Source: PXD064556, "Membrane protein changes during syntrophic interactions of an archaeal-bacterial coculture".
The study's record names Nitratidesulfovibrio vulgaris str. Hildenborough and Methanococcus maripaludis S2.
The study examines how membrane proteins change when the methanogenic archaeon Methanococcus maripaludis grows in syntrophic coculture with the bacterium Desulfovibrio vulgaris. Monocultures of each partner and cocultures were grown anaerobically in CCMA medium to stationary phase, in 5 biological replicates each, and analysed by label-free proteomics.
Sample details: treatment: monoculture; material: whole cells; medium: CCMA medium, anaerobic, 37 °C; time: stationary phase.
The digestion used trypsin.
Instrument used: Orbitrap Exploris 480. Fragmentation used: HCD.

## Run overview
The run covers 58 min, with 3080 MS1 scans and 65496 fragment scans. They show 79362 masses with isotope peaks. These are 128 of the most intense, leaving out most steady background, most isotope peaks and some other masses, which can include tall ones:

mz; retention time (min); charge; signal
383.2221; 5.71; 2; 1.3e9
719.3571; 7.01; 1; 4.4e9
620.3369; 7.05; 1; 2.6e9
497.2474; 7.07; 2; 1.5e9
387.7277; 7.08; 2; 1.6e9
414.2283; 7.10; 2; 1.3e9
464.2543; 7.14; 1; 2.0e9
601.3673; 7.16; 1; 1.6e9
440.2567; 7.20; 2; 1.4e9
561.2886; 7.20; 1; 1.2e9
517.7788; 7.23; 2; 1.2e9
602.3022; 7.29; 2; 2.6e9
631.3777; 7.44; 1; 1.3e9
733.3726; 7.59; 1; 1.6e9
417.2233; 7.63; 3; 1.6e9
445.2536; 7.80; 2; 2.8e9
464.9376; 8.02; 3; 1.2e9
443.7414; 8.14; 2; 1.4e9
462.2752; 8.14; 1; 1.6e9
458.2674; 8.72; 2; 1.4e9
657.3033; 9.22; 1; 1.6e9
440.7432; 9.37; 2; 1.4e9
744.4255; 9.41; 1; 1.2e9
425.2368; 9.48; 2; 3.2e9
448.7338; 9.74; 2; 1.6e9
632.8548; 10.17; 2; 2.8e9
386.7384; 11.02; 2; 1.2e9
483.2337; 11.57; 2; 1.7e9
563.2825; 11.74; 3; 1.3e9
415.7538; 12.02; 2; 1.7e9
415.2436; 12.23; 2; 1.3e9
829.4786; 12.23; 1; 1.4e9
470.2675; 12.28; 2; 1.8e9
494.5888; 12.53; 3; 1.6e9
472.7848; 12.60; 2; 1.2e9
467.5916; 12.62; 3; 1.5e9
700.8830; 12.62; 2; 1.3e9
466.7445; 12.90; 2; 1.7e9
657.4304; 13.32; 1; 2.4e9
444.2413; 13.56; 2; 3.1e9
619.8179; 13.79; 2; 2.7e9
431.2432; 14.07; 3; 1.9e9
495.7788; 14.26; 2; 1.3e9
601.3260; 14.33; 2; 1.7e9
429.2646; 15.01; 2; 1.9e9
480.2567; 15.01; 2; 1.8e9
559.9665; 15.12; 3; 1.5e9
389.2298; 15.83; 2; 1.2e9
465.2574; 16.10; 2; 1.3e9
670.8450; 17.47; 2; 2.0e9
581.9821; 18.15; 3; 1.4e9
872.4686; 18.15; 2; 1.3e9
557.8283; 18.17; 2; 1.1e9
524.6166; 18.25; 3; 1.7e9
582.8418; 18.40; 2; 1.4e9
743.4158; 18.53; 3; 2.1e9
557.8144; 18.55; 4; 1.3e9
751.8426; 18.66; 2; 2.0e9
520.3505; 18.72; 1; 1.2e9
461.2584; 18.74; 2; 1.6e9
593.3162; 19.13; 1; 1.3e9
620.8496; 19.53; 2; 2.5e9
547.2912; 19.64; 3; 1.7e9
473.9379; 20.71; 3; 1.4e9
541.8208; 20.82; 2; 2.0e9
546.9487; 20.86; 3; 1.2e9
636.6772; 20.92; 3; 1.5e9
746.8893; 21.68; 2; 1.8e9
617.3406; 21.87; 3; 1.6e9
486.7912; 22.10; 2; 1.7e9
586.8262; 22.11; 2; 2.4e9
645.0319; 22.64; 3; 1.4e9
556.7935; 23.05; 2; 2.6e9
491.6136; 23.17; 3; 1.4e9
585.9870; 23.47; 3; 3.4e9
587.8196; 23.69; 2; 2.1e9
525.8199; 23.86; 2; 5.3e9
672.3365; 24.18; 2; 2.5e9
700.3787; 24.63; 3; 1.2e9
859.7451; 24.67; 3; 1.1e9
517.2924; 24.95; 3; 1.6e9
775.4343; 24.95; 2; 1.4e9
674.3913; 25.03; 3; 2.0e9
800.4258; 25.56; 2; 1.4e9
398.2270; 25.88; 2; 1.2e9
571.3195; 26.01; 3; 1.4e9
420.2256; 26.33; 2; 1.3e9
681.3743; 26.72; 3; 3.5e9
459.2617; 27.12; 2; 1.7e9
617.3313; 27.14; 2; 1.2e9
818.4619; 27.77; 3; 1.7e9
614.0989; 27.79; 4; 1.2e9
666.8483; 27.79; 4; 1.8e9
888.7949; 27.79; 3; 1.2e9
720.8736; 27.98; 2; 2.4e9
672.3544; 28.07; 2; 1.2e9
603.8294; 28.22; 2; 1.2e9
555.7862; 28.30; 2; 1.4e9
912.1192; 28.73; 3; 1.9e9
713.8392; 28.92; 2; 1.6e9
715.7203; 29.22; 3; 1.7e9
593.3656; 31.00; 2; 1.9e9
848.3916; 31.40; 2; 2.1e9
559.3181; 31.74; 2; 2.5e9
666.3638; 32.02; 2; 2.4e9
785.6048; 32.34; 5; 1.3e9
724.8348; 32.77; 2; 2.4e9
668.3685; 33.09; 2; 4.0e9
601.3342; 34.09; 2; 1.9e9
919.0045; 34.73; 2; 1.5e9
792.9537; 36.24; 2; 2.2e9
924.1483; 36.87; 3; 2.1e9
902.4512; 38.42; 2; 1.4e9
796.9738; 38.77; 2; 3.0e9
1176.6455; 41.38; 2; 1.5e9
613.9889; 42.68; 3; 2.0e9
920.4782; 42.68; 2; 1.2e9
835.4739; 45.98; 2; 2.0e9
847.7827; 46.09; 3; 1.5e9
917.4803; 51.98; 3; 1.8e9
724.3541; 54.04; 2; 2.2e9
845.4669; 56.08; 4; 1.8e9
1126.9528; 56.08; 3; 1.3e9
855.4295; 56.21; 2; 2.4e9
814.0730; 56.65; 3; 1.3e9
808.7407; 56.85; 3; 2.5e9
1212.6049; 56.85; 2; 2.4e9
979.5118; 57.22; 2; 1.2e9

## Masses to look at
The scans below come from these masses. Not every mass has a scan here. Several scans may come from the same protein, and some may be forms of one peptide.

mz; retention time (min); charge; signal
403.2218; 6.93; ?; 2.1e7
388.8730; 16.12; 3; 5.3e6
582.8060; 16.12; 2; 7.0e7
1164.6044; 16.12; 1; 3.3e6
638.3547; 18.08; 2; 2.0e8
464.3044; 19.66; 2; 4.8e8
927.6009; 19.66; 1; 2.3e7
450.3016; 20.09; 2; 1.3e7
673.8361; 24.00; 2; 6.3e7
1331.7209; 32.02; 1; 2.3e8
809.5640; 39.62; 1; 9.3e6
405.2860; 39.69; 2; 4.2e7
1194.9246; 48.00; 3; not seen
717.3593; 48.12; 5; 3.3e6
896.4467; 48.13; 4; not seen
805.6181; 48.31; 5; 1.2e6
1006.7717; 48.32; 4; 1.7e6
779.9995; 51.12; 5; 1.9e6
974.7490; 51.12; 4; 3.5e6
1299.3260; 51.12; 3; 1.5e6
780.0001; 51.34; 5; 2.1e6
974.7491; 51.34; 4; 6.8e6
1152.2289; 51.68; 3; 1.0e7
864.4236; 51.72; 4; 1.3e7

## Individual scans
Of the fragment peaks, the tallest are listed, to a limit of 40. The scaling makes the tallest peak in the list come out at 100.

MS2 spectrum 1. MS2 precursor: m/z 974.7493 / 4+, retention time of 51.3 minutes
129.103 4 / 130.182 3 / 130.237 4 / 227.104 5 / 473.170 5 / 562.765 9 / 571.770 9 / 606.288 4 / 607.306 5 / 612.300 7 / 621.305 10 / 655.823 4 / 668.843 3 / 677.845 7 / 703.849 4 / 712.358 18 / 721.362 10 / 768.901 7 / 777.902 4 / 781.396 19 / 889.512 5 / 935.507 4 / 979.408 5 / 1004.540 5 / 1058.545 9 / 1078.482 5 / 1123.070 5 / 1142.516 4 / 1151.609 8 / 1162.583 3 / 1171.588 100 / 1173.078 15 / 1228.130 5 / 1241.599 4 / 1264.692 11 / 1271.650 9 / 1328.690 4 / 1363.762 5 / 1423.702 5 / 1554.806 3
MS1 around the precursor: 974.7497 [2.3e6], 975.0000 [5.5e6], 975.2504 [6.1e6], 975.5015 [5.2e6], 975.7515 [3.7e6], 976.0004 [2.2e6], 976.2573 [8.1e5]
Putative peptide: EYKHPAGLMDVLSIPEMDETYLVLFDESGRISLK
Certainty: 90%
Labelled peaks:
129.103 4 (y1-H2O) / 130.182 3 (none) / 130.237 4 (none) / 227.104 5 (internal PE) / 473.170 5 (internal PEMD) / 562.765 9 (b10-H2O^2) / 571.770 9 (b10^2) / 606.288 4 (none) / 607.306 5 (none) / 612.300 7 (b11-H2O^2) / 621.305 10 (b11^2) / 655.823 4 (none) / 668.843 3 (b12-H2O^2) / 677.845 7 (b12^2) / 703.849 4 (none) / 712.358 18 (b13-H2O^2) / 721.362 10 (b13^2) / 768.901 7 (b14-H2O^2) / 777.902 4 (b14^2) / 781.396 19 (y20^3) / 889.512 5 (y8) / 935.507 4 (y16^2) / 979.408 5 (none) / 1004.540 5 (y9) / 1058.545 9 (y18^2) / 1078.482 5 (none) / 1123.070 5 (y19^2) / 1142.516 4 (none) / 1151.609 8 (y10) / 1162.583 3 (y20-H2O^2) / 1171.588 100 (y20^2) / 1173.078 15 (none) / 1228.130 5 (y21^2) / 1241.599 4 (b11) / 1264.692 11 (y11) / 1271.650 9 (y22^2) / 1328.690 4 (none) / 1363.762 5 (y12) / 1423.702 5 (b13-H2O) / 1554.806 3 (b14)

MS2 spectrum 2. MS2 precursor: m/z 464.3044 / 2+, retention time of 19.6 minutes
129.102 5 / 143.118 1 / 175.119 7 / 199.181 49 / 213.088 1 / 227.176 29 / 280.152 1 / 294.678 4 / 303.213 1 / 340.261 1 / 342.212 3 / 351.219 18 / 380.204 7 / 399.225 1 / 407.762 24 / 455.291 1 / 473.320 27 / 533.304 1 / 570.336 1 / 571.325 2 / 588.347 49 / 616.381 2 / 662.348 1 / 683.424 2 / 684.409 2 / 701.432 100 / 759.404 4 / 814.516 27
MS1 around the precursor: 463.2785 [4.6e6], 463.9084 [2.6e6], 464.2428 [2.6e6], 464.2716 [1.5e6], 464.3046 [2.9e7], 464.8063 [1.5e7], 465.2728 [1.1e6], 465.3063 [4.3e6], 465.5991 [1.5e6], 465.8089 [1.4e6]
Putative peptide: ILIDGLKR
Certainty: 99%
Labelled peaks:
129.102 5 (none) / 143.118 1 (none) / 175.119 7 (y1) / 199.181 49 (a2) / 213.088 1 (none) / 227.176 29 (b2) / 280.152 1 (none) / 294.678 4 (y5^2) / 303.213 1 (y2) / 340.261 1 (b3) / 342.212 3 (y6-H2O^2) / 351.219 18 (y6^2) / 380.204 7 (none) / 399.225 1 (internal LIDG) / 407.762 24 (y7^2) / 455.291 1 (b4) / 473.320 27 (y4) / 533.304 1 (none) / 570.336 1 (y5-H2O) / 571.325 2 (y5-NH3) / 588.347 49 (y5) / 616.381 2 (none) / 662.348 1 (none) / 683.424 2 (y6-H2O) / 684.409 2 (y6-NH3) / 701.432 100 (y6) / 759.404 4 (none) / 814.516 27 (y7)

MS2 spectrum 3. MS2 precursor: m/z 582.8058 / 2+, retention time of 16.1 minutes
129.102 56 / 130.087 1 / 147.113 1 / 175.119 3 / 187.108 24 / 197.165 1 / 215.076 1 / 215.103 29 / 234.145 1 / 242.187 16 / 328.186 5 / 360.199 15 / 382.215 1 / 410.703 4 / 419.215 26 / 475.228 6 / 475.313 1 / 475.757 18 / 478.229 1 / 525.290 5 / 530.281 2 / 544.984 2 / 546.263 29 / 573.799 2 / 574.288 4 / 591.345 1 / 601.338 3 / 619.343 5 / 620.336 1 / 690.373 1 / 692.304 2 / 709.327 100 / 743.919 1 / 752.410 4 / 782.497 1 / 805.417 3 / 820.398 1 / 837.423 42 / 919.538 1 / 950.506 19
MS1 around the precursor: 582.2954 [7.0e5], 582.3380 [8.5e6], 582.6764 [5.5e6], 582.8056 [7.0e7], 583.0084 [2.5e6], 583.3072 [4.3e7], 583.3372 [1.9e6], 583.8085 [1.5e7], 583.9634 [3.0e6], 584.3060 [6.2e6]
Putative peptide: DVLKYADNAR
Certainty: 99%
Labelled peaks:
129.102 56 (none) / 130.087 1 (none) / 147.113 1 (none) / 175.119 3 (y1) / 187.108 24 (a2) / 197.165 1 (none) / 215.076 1 (none) / 215.103 29 (b2) / 234.145 1 (none) / 242.187 16 (internal LK) / 328.186 5 (b3) / 360.199 15 (y3) / 382.215 1 (none) / 410.703 4 (y7-NH3^2) / 419.215 26 (y7^2) / 475.228 6 (y4) / 475.313 1 (none) / 475.757 18 (y8^2) / 478.229 1 (internal KYAD) / 525.290 5 (y9^2) / 530.281 2 (none) / 544.984 2 (none) / 546.263 29 (y5) / 573.799 2 (parent-H2O^2) / 574.288 4 (parent-NH3^2) / 591.345 1 (none) / 601.338 3 (b5-H2O) / 619.343 5 (b5) / 620.336 1 (none) / 690.373 1 (none) / 692.304 2 (y6-NH3) / 709.327 100 (y6) / 743.919 1 (none) / 752.410 4 (none) / 782.497 1 (none) / 805.417 3 (b7) / 820.398 1 (y7-NH3) / 837.423 42 (y7) / 919.538 1 (none) / 950.506 19 (y8)

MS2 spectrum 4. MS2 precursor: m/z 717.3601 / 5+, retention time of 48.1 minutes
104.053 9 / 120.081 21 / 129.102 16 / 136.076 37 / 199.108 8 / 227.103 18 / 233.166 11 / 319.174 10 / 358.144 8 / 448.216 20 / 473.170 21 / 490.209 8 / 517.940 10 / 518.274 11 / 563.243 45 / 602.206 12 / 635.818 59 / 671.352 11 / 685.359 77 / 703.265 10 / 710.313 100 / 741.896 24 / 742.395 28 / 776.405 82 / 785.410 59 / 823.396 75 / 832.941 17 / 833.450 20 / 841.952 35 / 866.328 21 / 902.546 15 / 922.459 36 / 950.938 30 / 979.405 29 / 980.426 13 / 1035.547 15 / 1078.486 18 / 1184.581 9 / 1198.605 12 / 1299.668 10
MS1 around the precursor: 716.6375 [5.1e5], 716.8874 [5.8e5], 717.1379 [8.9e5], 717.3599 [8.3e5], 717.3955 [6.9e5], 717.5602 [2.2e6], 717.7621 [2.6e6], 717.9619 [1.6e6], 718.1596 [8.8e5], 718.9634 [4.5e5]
Putative peptide: KEYKHPAGLMDVLSIPEMDETYLVLFDESGR
Certainty: 90%
Labelled peaks:
104.053 9 (Imm-M) / 120.081 21 (Imm-F) / 129.102 16 (none) / 136.076 37 (Imm-Y) / 199.108 8 (internal PE-CO) / 227.103 18 (internal PE) / 233.166 11 (none) / 319.174 10 (y3) / 358.144 8 (internal PEM) / 448.216 20 (y4) / 473.170 21 (internal PEMD) / 490.209 8 (none) / 517.940 10 (none) / 518.274 11 (y9^2) / 563.243 45 (y5) / 602.206 12 (none) / 635.818 59 (b11^2) / 671.352 11 (none) / 685.359 77 (none) / 703.265 10 (internal PEMDET) / 710.313 100 (y6) / 741.896 24 (b13^2) / 742.395 28 (b13^2 M+1) / 776.405 82 (b14-H2O^2) / 785.410 59 (b14^2) / 823.396 75 (y7) / 832.941 17 (b15-H2O^2) / 833.450 20 (none) / 841.952 35 (b15^2) / 866.328 21 (none) / 902.546 15 (none) / 922.459 36 (y8) / 950.938 30 (y16^2) / 979.405 29 (none) / 980.426 13 (none) / 1035.547 15 (y9) / 1078.486 18 (none) / 1184.581 9 (none) / 1198.605 12 (y10) / 1299.668 10 (y11)

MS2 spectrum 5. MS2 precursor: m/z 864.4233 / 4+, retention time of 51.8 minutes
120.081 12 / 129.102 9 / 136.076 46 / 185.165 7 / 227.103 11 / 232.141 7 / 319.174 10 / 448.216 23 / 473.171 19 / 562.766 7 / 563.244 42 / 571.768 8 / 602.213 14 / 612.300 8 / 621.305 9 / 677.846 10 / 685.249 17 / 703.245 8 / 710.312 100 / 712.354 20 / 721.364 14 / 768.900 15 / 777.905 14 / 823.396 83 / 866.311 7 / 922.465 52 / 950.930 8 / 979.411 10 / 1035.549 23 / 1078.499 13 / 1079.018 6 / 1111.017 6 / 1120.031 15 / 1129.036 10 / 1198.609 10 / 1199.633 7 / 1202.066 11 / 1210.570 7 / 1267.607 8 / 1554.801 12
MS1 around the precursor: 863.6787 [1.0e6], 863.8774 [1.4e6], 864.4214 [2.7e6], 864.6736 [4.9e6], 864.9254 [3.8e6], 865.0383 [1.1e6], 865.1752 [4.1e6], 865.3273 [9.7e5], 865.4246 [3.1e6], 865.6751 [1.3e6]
Relative to scan 4, this peptide measures about 128.10 Da lighter. Shared peaks include scan 4's y4, y5, y6, y7, y8, y9, y10 and y16^2. Moved by the same mass, divided by the ion's charge: that scan's b11^2 to 571.768 (b10^2 here), b13^2 to 677.846 (b12^2 here), b14^2 to 721.364 (b13^2 here), b15^2 to 777.905 (b14^2 here).
Putative peptide: EYKHPAGLMDVLSIPEMDETYLVLFDESGR
Certainty: 99%
Labelled peaks:
120.081 12 (Imm-F) / 129.102 9 (none) / 136.076 46 (Imm-Y) / 185.165 7 (none) / 227.103 11 (internal PE) / 232.141 7 (y2) / 319.174 10 (y3) / 448.216 23 (y4) / 473.171 19 (internal PEMD) / 562.766 7 (b10-H2O^2) / 563.244 42 (y5) / 571.768 8 (b10^2) / 602.213 14 (internal PEMDE) / 612.300 8 (b11-H2O^2) / 621.305 9 (b11^2) / 677.846 10 (b12^2) / 685.249 17 (none) / 703.245 8 (none) / 710.312 100 (y6) / 712.354 20 (b13-H2O^2) / 721.364 14 (b13^2) / 768.900 15 (b14-H2O^2) / 777.905 14 (b14^2) / 823.396 83 (y7) / 866.311 7 (none) / 922.465 52 (y8) / 950.930 8 (y16^2) / 979.411 10 (none) / 1035.549 23 (y9) / 1078.499 13 (b19^2) / 1079.018 6 (none) / 1111.017 6 (none) / 1120.031 15 (b20-H2O^2) / 1129.036 10 (b20^2) / 1198.609 10 (y10) / 1199.633 7 (none) / 1202.066 11 (none) / 1210.570 7 (b21^2) / 1267.607 8 (none) / 1554.801 12 (b14)

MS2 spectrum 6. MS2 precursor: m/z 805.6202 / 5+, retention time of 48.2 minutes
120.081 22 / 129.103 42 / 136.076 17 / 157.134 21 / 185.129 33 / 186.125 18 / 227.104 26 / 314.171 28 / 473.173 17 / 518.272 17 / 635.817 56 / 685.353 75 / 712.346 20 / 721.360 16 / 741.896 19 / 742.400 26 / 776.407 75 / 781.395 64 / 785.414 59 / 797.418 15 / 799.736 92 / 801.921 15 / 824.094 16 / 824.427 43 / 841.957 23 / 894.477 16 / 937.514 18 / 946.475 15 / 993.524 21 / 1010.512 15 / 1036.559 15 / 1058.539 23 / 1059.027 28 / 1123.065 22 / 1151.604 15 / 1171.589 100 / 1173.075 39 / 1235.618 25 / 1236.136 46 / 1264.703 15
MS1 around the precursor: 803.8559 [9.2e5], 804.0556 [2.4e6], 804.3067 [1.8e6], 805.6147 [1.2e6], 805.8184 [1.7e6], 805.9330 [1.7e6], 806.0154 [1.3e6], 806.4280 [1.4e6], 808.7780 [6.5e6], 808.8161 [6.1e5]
Against scan 1, this peptide measures about 128.10 Da heavier. Recurring here: scan 1's y10, y11, y18^2, y19^2, y20^2 and y20^3. Shifted by that mass, divided by the ion's charge: that scan's b10^2 to 635.817 (b11^2 here), b11^2 to 685.353 (b12^2 here), b12^2 to 741.896 (b13^2 here), b13^2 to 785.414 (b14^2 here), b14^2 to 841.957 (b15^2 here).
Putative peptide: KEYKHPAGLMDVLSIPEMDETYLVLFDESGRISLK
Certainty: 90%
Labelled peaks:
120.081 22 (Imm-F) / 129.103 42 (y1-H2O) / 136.076 17 (Imm-Y) / 157.134 21 (none) / 185.129 33 (none) / 186.125 18 (none) / 227.104 26 (internal PE) / 314.171 28 (none) / 473.173 17 (internal PEMD) / 518.272 17 (none) / 635.817 56 (b11^2) / 685.353 75 (b12^2) / 712.346 20 (none) / 721.360 16 (none) / 741.896 19 (b13^2) / 742.400 26 (b13^2 M+1) / 776.407 75 (b14-H2O^2) / 781.395 64 (y20^3) / 785.414 59 (b14^2) / 797.418 15 (none) / 799.736 92 (none) / 801.921 15 (none) / 824.094 16 (none) / 824.427 43 (none) / 841.957 23 (b15^2) / 894.477 16 (none) / 937.514 18 (none) / 946.475 15 (none) / 993.524 21 (none) / 1010.512 15 (none) / 1036.559 15 (none) / 1058.539 23 (y18^2) / 1059.027 28 (none) / 1123.065 22 (y19^2) / 1151.604 15 (y10) / 1171.589 100 (y20^2) / 1173.075 39 (none) / 1235.618 25 (none) / 1236.136 46 (none) / 1264.703 15 (y11)

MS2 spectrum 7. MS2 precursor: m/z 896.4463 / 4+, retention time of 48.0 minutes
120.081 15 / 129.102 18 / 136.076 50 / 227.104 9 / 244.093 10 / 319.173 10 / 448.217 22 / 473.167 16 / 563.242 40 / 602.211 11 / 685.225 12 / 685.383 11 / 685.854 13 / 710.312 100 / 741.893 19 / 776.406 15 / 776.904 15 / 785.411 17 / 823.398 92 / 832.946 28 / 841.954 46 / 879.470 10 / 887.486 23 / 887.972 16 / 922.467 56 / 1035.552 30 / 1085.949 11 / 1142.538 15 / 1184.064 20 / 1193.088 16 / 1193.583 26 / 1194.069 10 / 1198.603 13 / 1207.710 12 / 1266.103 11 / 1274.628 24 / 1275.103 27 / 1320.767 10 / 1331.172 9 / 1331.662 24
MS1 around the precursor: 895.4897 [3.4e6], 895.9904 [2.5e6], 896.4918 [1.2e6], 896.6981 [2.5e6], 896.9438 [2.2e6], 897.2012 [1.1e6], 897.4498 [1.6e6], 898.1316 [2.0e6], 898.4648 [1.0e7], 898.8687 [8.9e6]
Same neutral mass as scan 4, at another charge and at about the same time. Shared peaks include that scan's y3, y4, y5, y6, y7, y8, y9 and y10.
Putative peptide: KEYKHPAGLMDVLSIPEMDETYLVLFDESGR
Certainty: 90%
Labelled peaks:
120.081 15 (Imm-F) / 129.102 18 (none) / 136.076 50 (Imm-Y) / 227.104 9 (internal PE) / 244.093 10 (none) / 319.173 10 (y3) / 448.217 22 (y4) / 473.167 16 (none) / 563.242 40 (y5) / 602.211 11 (internal PEMDE) / 685.225 12 (none) / 685.383 11 (none) / 685.854 13 (none) / 710.312 100 (y6) / 741.893 19 (b13^2) / 776.406 15 (b14-H2O^2) / 776.904 15 (b14-NH3^2) / 785.411 17 (b14^2) / 823.398 92 (y7) / 832.946 28 (b15-H2O^2) / 841.954 46 (b15^2) / 879.470 10 (none) / 887.486 23 (none) / 887.972 16 (none) / 922.467 56 (y8) / 1035.552 30 (y9) / 1085.949 11 (none) / 1142.538 15 (none) / 1184.064 20 (b21-H2O^2) / 1193.088 16 (b21^2) / 1193.583 26 (b21^2 M+1) / 1194.069 10 (none) / 1198.603 13 (y10) / 1207.710 12 (none) / 1266.103 11 (b22-NH3^2) / 1274.628 24 (b22^2) / 1275.103 27 (none) / 1320.767 10 (none) / 1331.172 9 (b23^2) / 1331.662 24 (none)

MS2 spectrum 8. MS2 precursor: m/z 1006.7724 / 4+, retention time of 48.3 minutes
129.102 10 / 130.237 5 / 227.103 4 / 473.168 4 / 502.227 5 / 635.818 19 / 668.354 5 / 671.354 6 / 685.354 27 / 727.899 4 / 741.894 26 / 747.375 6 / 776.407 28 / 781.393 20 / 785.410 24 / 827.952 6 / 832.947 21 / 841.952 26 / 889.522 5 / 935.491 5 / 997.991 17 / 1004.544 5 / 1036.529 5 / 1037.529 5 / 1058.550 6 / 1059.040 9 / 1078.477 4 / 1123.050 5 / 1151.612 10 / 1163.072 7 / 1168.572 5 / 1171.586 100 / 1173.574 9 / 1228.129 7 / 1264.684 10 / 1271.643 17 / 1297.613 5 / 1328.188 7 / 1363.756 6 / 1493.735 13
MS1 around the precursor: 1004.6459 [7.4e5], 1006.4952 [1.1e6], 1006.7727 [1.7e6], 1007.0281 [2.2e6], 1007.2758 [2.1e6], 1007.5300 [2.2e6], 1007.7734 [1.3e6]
Same neutral mass as scan 6, at another charge and at about the same time. Shared peaks include that scan's b14^2, b15^2, y10, y11, y18^2, y19^2, y20^2 and y20^3.
Putative peptide: KEYKHPAGLMDVLSIPEMDETYLVLFDESGRISLK
Certainty: 90%
Labelled peaks:
129.102 10 (y1-H2O) / 130.237 5 (none) / 227.103 4 (internal PE) / 473.168 4 (internal PEMD) / 502.227 5 (none) / 635.818 19 (b11^2) / 668.354 5 (b5-H2O) / 671.354 6 (none) / 685.354 27 (b12^2) / 727.899 4 (none) / 741.894 26 (b13^2) / 747.375 6 (none) / 776.407 28 (b14-H2O^2) / 781.393 20 (y20^3) / 785.410 24 (b14^2) / 827.952 6 (none) / 832.947 21 (b15-H2O^2) / 841.952 26 (b15^2) / 889.522 5 (y8) / 935.491 5 (none) / 997.991 17 (none) / 1004.544 5 (y9) / 1036.529 5 (none) / 1037.529 5 (none) / 1058.550 6 (y18^2) / 1059.040 9 (none) / 1078.477 4 (none) / 1123.050 5 (y19^2) / 1151.612 10 (y10) / 1163.072 7 (y20-NH3^2) / 1168.572 5 (none) / 1171.586 100 (y20^2) / 1173.574 9 (none) / 1228.129 7 (y21^2) / 1264.684 10 (y11) / 1271.643 17 (y22^2) / 1297.613 5 (none) / 1328.188 7 (y23^2) / 1363.756 6 (y12) / 1493.735 13 (none)

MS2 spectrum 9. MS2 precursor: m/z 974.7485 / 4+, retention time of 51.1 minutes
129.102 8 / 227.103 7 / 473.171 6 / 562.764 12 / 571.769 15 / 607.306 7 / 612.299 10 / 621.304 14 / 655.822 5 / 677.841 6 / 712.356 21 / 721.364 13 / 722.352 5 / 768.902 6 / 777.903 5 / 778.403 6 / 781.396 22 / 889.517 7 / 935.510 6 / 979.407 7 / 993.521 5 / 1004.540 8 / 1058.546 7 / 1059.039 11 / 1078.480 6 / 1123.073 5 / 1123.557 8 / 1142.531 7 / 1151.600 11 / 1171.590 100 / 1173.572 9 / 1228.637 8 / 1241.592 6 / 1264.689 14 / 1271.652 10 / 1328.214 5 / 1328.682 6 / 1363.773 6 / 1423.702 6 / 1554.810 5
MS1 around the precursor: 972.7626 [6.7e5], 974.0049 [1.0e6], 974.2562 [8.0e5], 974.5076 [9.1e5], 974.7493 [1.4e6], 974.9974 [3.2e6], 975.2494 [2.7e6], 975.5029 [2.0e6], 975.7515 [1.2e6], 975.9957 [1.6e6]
Same precursor as scan 1 and at about the same time. Shared peaks include scan 1's y11, y12, y16^2, y18^2, y19^2, y20^2, y20^3 and y22^2.
Putative peptide: EYKHPAGLMDVLSIPEMDETYLVLFDESGRISLK
Certainty: 90%
Labelled peaks:
129.102 8 (y1-H2O) / 227.103 7 (internal PE) / 473.171 6 (internal PEMD) / 562.764 12 (b10-H2O^2) / 571.769 15 (b10^2) / 607.306 7 (none) / 612.299 10 (b11-H2O^2) / 621.304 14 (b11^2) / 655.822 5 (none) / 677.841 6 (b12^2) / 712.356 21 (b13-H2O^2) / 721.364 13 (b13^2) / 722.352 5 (none) / 768.902 6 (b14-H2O^2) / 777.903 5 (b14^2) / 778.403 6 (b14^2 M+1) / 781.396 22 (y20^3) / 889.517 7 (y8) / 935.510 6 (y16^2) / 979.407 7 (none) / 993.521 5 (none) / 1004.540 8 (y9) / 1058.546 7 (y18^2) / 1059.039 11 (y18^2 M+1) / 1078.480 6 (none) / 1123.073 5 (y19^2) / 1123.557 8 (none) / 1142.531 7 (b10) / 1151.600 11 (y10) / 1171.590 100 (y20^2) / 1173.572 9 (none) / 1228.637 8 (none) / 1241.592 6 (b11) / 1264.689 14 (y11) / 1271.652 10 (y22^2) / 1328.214 5 (none) / 1328.682 6 (none) / 1363.773 6 (y12) / 1423.702 6 (b13-H2O) / 1554.810 5 (b14)

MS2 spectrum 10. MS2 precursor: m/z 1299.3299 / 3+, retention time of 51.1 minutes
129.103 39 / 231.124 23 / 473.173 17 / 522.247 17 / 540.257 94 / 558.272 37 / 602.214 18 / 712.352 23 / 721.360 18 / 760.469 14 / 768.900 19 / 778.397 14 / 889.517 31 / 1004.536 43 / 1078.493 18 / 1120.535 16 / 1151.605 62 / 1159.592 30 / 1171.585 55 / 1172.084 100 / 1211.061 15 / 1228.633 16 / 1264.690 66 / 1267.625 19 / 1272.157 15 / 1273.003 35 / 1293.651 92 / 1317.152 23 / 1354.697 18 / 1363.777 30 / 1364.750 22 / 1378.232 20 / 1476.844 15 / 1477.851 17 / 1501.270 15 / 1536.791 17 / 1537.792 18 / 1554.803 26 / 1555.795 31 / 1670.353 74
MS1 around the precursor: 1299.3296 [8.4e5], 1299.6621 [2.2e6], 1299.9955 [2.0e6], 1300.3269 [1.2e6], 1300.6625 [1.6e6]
The same neutral mass as scan 1, in a different charge state and at about the same time. The peaks in common include that scan's b13^2, b14, y8, y9, y10, y11, y12 and y20^2.
Putative peptide: EYKHPAGLMDVLSIPEMDETYLVLFDESGRISLK
Certainty: 90%
Labelled peaks:
129.103 39 (y1-H2O) / 231.124 23 (none) / 473.173 17 (internal PEMD) / 522.247 17 (none) / 540.257 94 (b4-H2O) / 558.272 37 (b4) / 602.214 18 (internal PEMDE) / 712.352 23 (b13-H2O^2) / 721.360 18 (b13^2) / 760.469 14 (y7) / 768.900 19 (b14-H2O^2) / 778.397 14 (none) / 889.517 31 (y8) / 1004.536 43 (y9) / 1078.493 18 (b19^2) / 1120.535 16 (b20-NH3^2) / 1151.605 62 (y10) / 1159.592 30 (none) / 1171.585 55 (y20^2) / 1172.084 100 (y20^2 M+1) / 1211.061 15 (none) / 1228.633 16 (none) / 1264.690 66 (y11) / 1267.625 19 (none) / 1272.157 15 (none) / 1273.003 35 (none) / 1293.651 92 (parent-NH3^3) / 1317.152 23 (none) / 1354.697 18 (b12) / 1363.777 30 (y12) / 1364.750 22 (none) / 1378.232 20 (none) / 1476.844 15 (y13) / 1477.851 17 (y13 M+1) / 1501.270 15 (none) / 1536.791 17 (b14-H2O) / 1537.792 18 (b14-NH3) / 1554.803 26 (b14) / 1555.795 31 (b14 M+1) / 1670.353 74 (none)

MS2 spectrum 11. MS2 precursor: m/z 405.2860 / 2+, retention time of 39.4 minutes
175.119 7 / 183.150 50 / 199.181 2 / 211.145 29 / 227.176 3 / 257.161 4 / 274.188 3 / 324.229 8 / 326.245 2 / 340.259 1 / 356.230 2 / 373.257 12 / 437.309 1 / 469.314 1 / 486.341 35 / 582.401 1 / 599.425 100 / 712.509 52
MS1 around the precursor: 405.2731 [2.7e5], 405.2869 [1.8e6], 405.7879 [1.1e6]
Putative peptide: PLLLVVR
Certainty: 99%
Labelled peaks:
175.119 7 (y1) / 183.150 50 (a2) / 199.181 2 (internal LL-CO) / 211.145 29 (b2) / 227.176 3 (internal LL) / 257.161 4 (y2-NH3) / 274.188 3 (y2) / 324.229 8 (b3) / 326.245 2 (internal LLV) / 340.259 1 (internal LLL) / 356.230 2 (y3-NH3) / 373.257 12 (y3) / 437.309 1 (b4) / 469.314 1 (y4-NH3) / 486.341 35 (y4) / 582.401 1 (y5-NH3) / 599.425 100 (y5) / 712.509 52 (y6)

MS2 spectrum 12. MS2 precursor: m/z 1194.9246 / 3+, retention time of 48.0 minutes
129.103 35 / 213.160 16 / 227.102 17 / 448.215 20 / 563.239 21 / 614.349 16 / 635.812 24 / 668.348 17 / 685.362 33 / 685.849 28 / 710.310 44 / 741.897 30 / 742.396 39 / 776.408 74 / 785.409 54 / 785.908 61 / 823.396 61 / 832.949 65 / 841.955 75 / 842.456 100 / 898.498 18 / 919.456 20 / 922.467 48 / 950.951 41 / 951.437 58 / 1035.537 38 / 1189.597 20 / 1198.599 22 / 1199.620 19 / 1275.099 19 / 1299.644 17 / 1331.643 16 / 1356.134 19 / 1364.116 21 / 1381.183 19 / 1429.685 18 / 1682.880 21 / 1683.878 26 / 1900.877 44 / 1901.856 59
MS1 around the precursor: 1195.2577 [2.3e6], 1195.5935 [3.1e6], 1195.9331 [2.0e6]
The same neutral mass as scan 7, in a different charge state and at about the same time. Shared peaks include that scan's b15^2, y4, y5, y6, y7, y8, y9 and y10.
Putative peptide: KEYKHPAGLMDVLSIPEMDETYLVLFDESGR
Certainty: 90%
Labelled peaks:
129.103 35 (none) / 213.160 16 (internal VL) / 227.102 17 (internal PE) / 448.215 20 (y4) / 563.239 21 (y5) / 614.349 16 (none) / 635.812 24 (b11^2) / 668.348 17 (b5-H2O) / 685.362 33 (b12^2) / 685.849 28 (none) / 710.310 44 (y6) / 741.897 30 (b13^2) / 742.396 39 (b13^2 M+1) / 776.408 74 (b14-H2O^2) / 785.409 54 (b14^2) / 785.908 61 (b14^2 M+1) / 823.396 61 (y7) / 832.949 65 (b15-H2O^2) / 841.955 75 (b15^2) / 842.456 100 (b15^2 M+1) / 898.498 18 (none) / 919.456 20 (none) / 922.467 48 (y8) / 950.951 41 (y16^2) / 951.437 58 (none) / 1035.537 38 (y9) / 1189.597 20 (none) / 1198.599 22 (y10) / 1199.620 19 (none) / 1275.099 19 (none) / 1299.644 17 (y11) / 1331.643 16 (none) / 1356.134 19 (y24-H2O^2) / 1364.116 21 (none) / 1381.183 19 (none) / 1429.685 18 (none) / 1682.880 21 (b15) / 1683.878 26 (b15 M+1) / 1900.877 44 (y16) / 1901.856 59 (none)

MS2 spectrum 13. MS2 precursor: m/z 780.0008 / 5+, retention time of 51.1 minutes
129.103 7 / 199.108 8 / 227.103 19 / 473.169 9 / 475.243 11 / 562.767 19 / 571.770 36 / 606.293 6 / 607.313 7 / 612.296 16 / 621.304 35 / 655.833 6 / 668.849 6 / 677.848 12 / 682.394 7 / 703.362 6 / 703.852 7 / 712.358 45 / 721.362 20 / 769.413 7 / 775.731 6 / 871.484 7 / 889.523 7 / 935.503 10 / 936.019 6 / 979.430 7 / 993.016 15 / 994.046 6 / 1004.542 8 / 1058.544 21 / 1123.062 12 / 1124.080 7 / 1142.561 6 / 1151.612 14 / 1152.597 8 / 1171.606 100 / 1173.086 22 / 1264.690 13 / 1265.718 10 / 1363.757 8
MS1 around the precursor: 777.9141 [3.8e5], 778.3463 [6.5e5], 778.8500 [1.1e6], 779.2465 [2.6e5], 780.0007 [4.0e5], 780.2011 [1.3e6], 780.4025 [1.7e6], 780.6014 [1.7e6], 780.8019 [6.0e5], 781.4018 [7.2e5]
The same neutral mass as scan 10, in a different charge state and at about the same time. Recurring here: that scan's b13^2, y8, y9, y10, y11, y12 and y20^2.
Putative peptide: EYKHPAGLMDVLSIPEMDETYLVLFDESGRISLK
Certainty: 90%
Labelled peaks:
129.103 7 (y1-H2O) / 199.108 8 (internal PE-CO) / 227.103 19 (internal PE) / 473.169 9 (internal PEMD) / 475.243 11 (none) / 562.767 19 (b10-H2O^2) / 571.770 36 (b10^2) / 606.293 6 (none) / 607.313 7 (none) / 612.296 16 (b11-H2O^2) / 621.304 35 (b11^2) / 655.833 6 (none) / 668.849 6 (b12-H2O^2) / 677.848 12 (b12^2) / 682.394 7 (y12^2) / 703.362 6 (none) / 703.852 7 (none) / 712.358 45 (b13-H2O^2) / 721.362 20 (b13^2) / 769.413 7 (none) / 775.731 6 (none) / 871.484 7 (none) / 889.523 7 (y8) / 935.503 10 (y16^2) / 936.019 6 (none) / 979.430 7 (none) / 993.016 15 (y17^2) / 994.046 6 (none) / 1004.542 8 (y9) / 1058.544 21 (y18^2) / 1123.062 12 (y19^2) / 1124.080 7 (none) / 1142.561 6 (none) / 1151.612 14 (y10) / 1152.597 8 (none) / 1171.606 100 (y20^2) / 1173.086 22 (none) / 1264.690 13 (y11) / 1265.718 10 (none) / 1363.757 8 (y12)

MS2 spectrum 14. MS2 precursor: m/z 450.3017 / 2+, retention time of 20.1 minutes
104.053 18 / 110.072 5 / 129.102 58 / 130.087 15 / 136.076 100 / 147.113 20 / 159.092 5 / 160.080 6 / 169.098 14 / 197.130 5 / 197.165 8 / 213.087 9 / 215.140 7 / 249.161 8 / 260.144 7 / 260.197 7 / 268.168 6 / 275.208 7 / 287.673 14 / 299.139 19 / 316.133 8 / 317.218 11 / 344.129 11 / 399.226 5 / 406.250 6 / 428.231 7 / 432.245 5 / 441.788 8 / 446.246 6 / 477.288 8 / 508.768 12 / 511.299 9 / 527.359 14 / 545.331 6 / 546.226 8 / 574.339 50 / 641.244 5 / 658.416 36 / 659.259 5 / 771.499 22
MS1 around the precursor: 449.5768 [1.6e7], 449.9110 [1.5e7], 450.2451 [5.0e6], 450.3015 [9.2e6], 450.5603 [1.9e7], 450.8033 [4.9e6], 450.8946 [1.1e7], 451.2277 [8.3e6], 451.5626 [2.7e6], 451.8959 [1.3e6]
Putative peptide: KILIDGLK
Certainty: 99%
Labelled peaks:
104.053 18 (none) / 110.072 5 (none) / 129.102 58 (y1-H2O) / 130.087 15 (y1-NH3) / 136.076 100 (none) / 147.113 20 (y1) / 159.092 5 (none) / 160.080 6 (none) / 169.098 14 (none) / 197.130 5 (none) / 197.165 8 (none) / 213.087 9 (none) / 215.140 7 (none) / 249.161 8 (none) / 260.144 7 (none) / 260.197 7 (y2) / 268.168 6 (none) / 275.208 7 (none) / 287.673 14 (none) / 299.139 19 (none) / 316.133 8 (none) / 317.218 11 (y3) / 344.129 11 (none) / 399.226 5 (internal LIDG) / 406.250 6 (none) / 428.231 7 (none) / 432.245 5 (y4) / 441.788 8 (parent-NH3^2) / 446.246 6 (none) / 477.288 8 (none) / 508.768 12 (none) / 511.299 9 (none) / 527.359 14 (none) / 545.331 6 (y5) / 546.226 8 (none) / 574.339 50 (none) / 641.244 5 (none) / 658.416 36 (y6) / 659.259 5 (none) / 771.499 22 (y7)

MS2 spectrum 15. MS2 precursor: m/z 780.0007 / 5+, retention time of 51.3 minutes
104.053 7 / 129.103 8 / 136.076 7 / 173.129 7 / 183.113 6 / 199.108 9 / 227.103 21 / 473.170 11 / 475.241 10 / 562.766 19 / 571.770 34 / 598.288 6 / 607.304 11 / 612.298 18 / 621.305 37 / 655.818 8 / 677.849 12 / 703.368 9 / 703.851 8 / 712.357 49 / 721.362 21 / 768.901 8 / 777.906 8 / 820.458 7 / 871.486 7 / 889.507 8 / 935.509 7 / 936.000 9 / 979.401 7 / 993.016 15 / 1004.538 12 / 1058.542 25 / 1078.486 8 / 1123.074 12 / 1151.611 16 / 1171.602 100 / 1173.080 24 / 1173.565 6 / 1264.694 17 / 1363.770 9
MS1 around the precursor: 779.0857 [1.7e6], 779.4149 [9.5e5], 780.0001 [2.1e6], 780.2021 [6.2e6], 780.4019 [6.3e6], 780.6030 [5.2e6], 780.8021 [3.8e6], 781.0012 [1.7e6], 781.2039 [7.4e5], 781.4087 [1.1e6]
The same precursor as scan 13 and at about the same time. Shared peaks include scan 13's y10, y11, y12, y16^2, y17^2, y18^2, y19^2 and y20^2.
Putative peptide: EYKHPAGLMDVLSIPEMDETYLVLFDESGRISLK
Certainty: 90%
Labelled peaks:
104.053 7 (Imm-M) / 129.103 8 (y1-H2O) / 136.076 7 (Imm-Y) / 173.129 7 (none) / 183.113 6 (none) / 199.108 9 (internal PE-CO) / 227.103 21 (internal PE) / 473.170 11 (internal PEMD) / 475.241 10 (none) / 562.766 19 (b10-H2O^2) / 571.770 34 (b10^2) / 598.288 6 (none) / 607.304 11 (none) / 612.298 18 (b11-H2O^2) / 621.305 37 (b11^2) / 655.818 8 (none) / 677.849 12 (b12^2) / 703.368 9 (none) / 703.851 8 (none) / 712.357 49 (b13-H2O^2) / 721.362 21 (b13^2) / 768.901 8 (b14-H2O^2) / 777.906 8 (b14^2) / 820.458 7 (y14^2) / 871.486 7 (none) / 889.507 8 (y8) / 935.509 7 (y16^2) / 936.000 9 (none) / 979.401 7 (none) / 993.016 15 (y17^2) / 1004.538 12 (y9) / 1058.542 25 (y18^2) / 1078.486 8 (none) / 1123.074 12 (y19^2) / 1151.611 16 (y10) / 1171.602 100 (y20^2) / 1173.080 24 (none) / 1173.565 6 (none) / 1264.694 17 (y11) / 1363.770 9 (y12)

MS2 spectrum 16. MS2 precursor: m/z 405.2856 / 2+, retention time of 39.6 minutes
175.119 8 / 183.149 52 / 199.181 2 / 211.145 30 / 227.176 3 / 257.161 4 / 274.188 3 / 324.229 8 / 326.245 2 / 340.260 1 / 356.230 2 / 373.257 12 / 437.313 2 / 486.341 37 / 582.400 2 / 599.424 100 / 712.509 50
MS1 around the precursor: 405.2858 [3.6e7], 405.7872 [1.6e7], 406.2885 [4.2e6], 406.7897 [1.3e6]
Same precursor as scan 11 and at about the same time. Shared peaks include scan 11's b3, b4, y1, y2, y3, y4, y5 and y6.
Putative peptide: PLLLVVR
Certainty: 99%
Labelled peaks:
175.119 8 (y1) / 183.149 52 (a2) / 199.181 2 (internal LL-CO) / 211.145 30 (b2) / 227.176 3 (internal LL) / 257.161 4 (y2-NH3) / 274.188 3 (y2) / 324.229 8 (b3) / 326.245 2 (internal LLV) / 340.260 1 (internal LLL) / 356.230 2 (y3-NH3) / 373.257 12 (y3) / 437.313 2 (b4) / 486.341 37 (y4) / 582.400 2 (y5-NH3) / 599.424 100 (y5) / 712.509 50 (y6)

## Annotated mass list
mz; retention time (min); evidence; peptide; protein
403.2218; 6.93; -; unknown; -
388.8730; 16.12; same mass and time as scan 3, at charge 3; DVLKYADNAR; rps4e
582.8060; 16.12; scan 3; DVLKYADNAR; rps4e
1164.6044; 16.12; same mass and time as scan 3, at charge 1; DVLKYADNAR; rps4e
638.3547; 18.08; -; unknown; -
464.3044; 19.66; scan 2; ILIDGLKR; rps4e
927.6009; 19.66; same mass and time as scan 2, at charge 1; ILIDGLKR; rps4e
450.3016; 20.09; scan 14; KILIDGLK; rps4e
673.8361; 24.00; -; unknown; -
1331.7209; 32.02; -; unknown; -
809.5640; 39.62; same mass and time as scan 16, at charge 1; PLLLVVR; rps4e
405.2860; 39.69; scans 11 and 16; PLLLVVR; rps4e
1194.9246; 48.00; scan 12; KEYKHPAGLMDVLSIPEMDETYLVLFDESGR; rps4e
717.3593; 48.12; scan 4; KEYKHPAGLMDVLSIPEMDETYLVLFDESGR; rps4e
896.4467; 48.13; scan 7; KEYKHPAGLMDVLSIPEMDETYLVLFDESGR; rps4e
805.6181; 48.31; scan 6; KEYKHPAGLMDVLSIPEMDETYLVLFDESGRISLK; rps4e
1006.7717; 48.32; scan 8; KEYKHPAGLMDVLSIPEMDETYLVLFDESGRISLK; rps4e
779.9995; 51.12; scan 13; EYKHPAGLMDVLSIPEMDETYLVLFDESGRISLK; rps4e
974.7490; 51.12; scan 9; EYKHPAGLMDVLSIPEMDETYLVLFDESGRISLK; rps4e
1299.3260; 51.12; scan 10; EYKHPAGLMDVLSIPEMDETYLVLFDESGRISLK; rps4e
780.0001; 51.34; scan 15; EYKHPAGLMDVLSIPEMDETYLVLFDESGRISLK; rps4e
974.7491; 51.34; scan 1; EYKHPAGLMDVLSIPEMDETYLVLFDESGRISLK; rps4e
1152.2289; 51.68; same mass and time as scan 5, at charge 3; EYKHPAGLMDVLSIPEMDETYLVLFDESGR; rps4e
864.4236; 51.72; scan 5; EYKHPAGLMDVLSIPEMDETYLVLFDESGR; rps4e

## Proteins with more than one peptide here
- Scans 1, 2, 3, 4, 5, 6, 7, 8, 9, 10, 11, 12, 13, 14, 15 and 16: 8 peptides of Small ribosomal subunit protein eS4 (rps4e, P62428). These scans cover residues 44-60 and 70-113 of its 244 residues.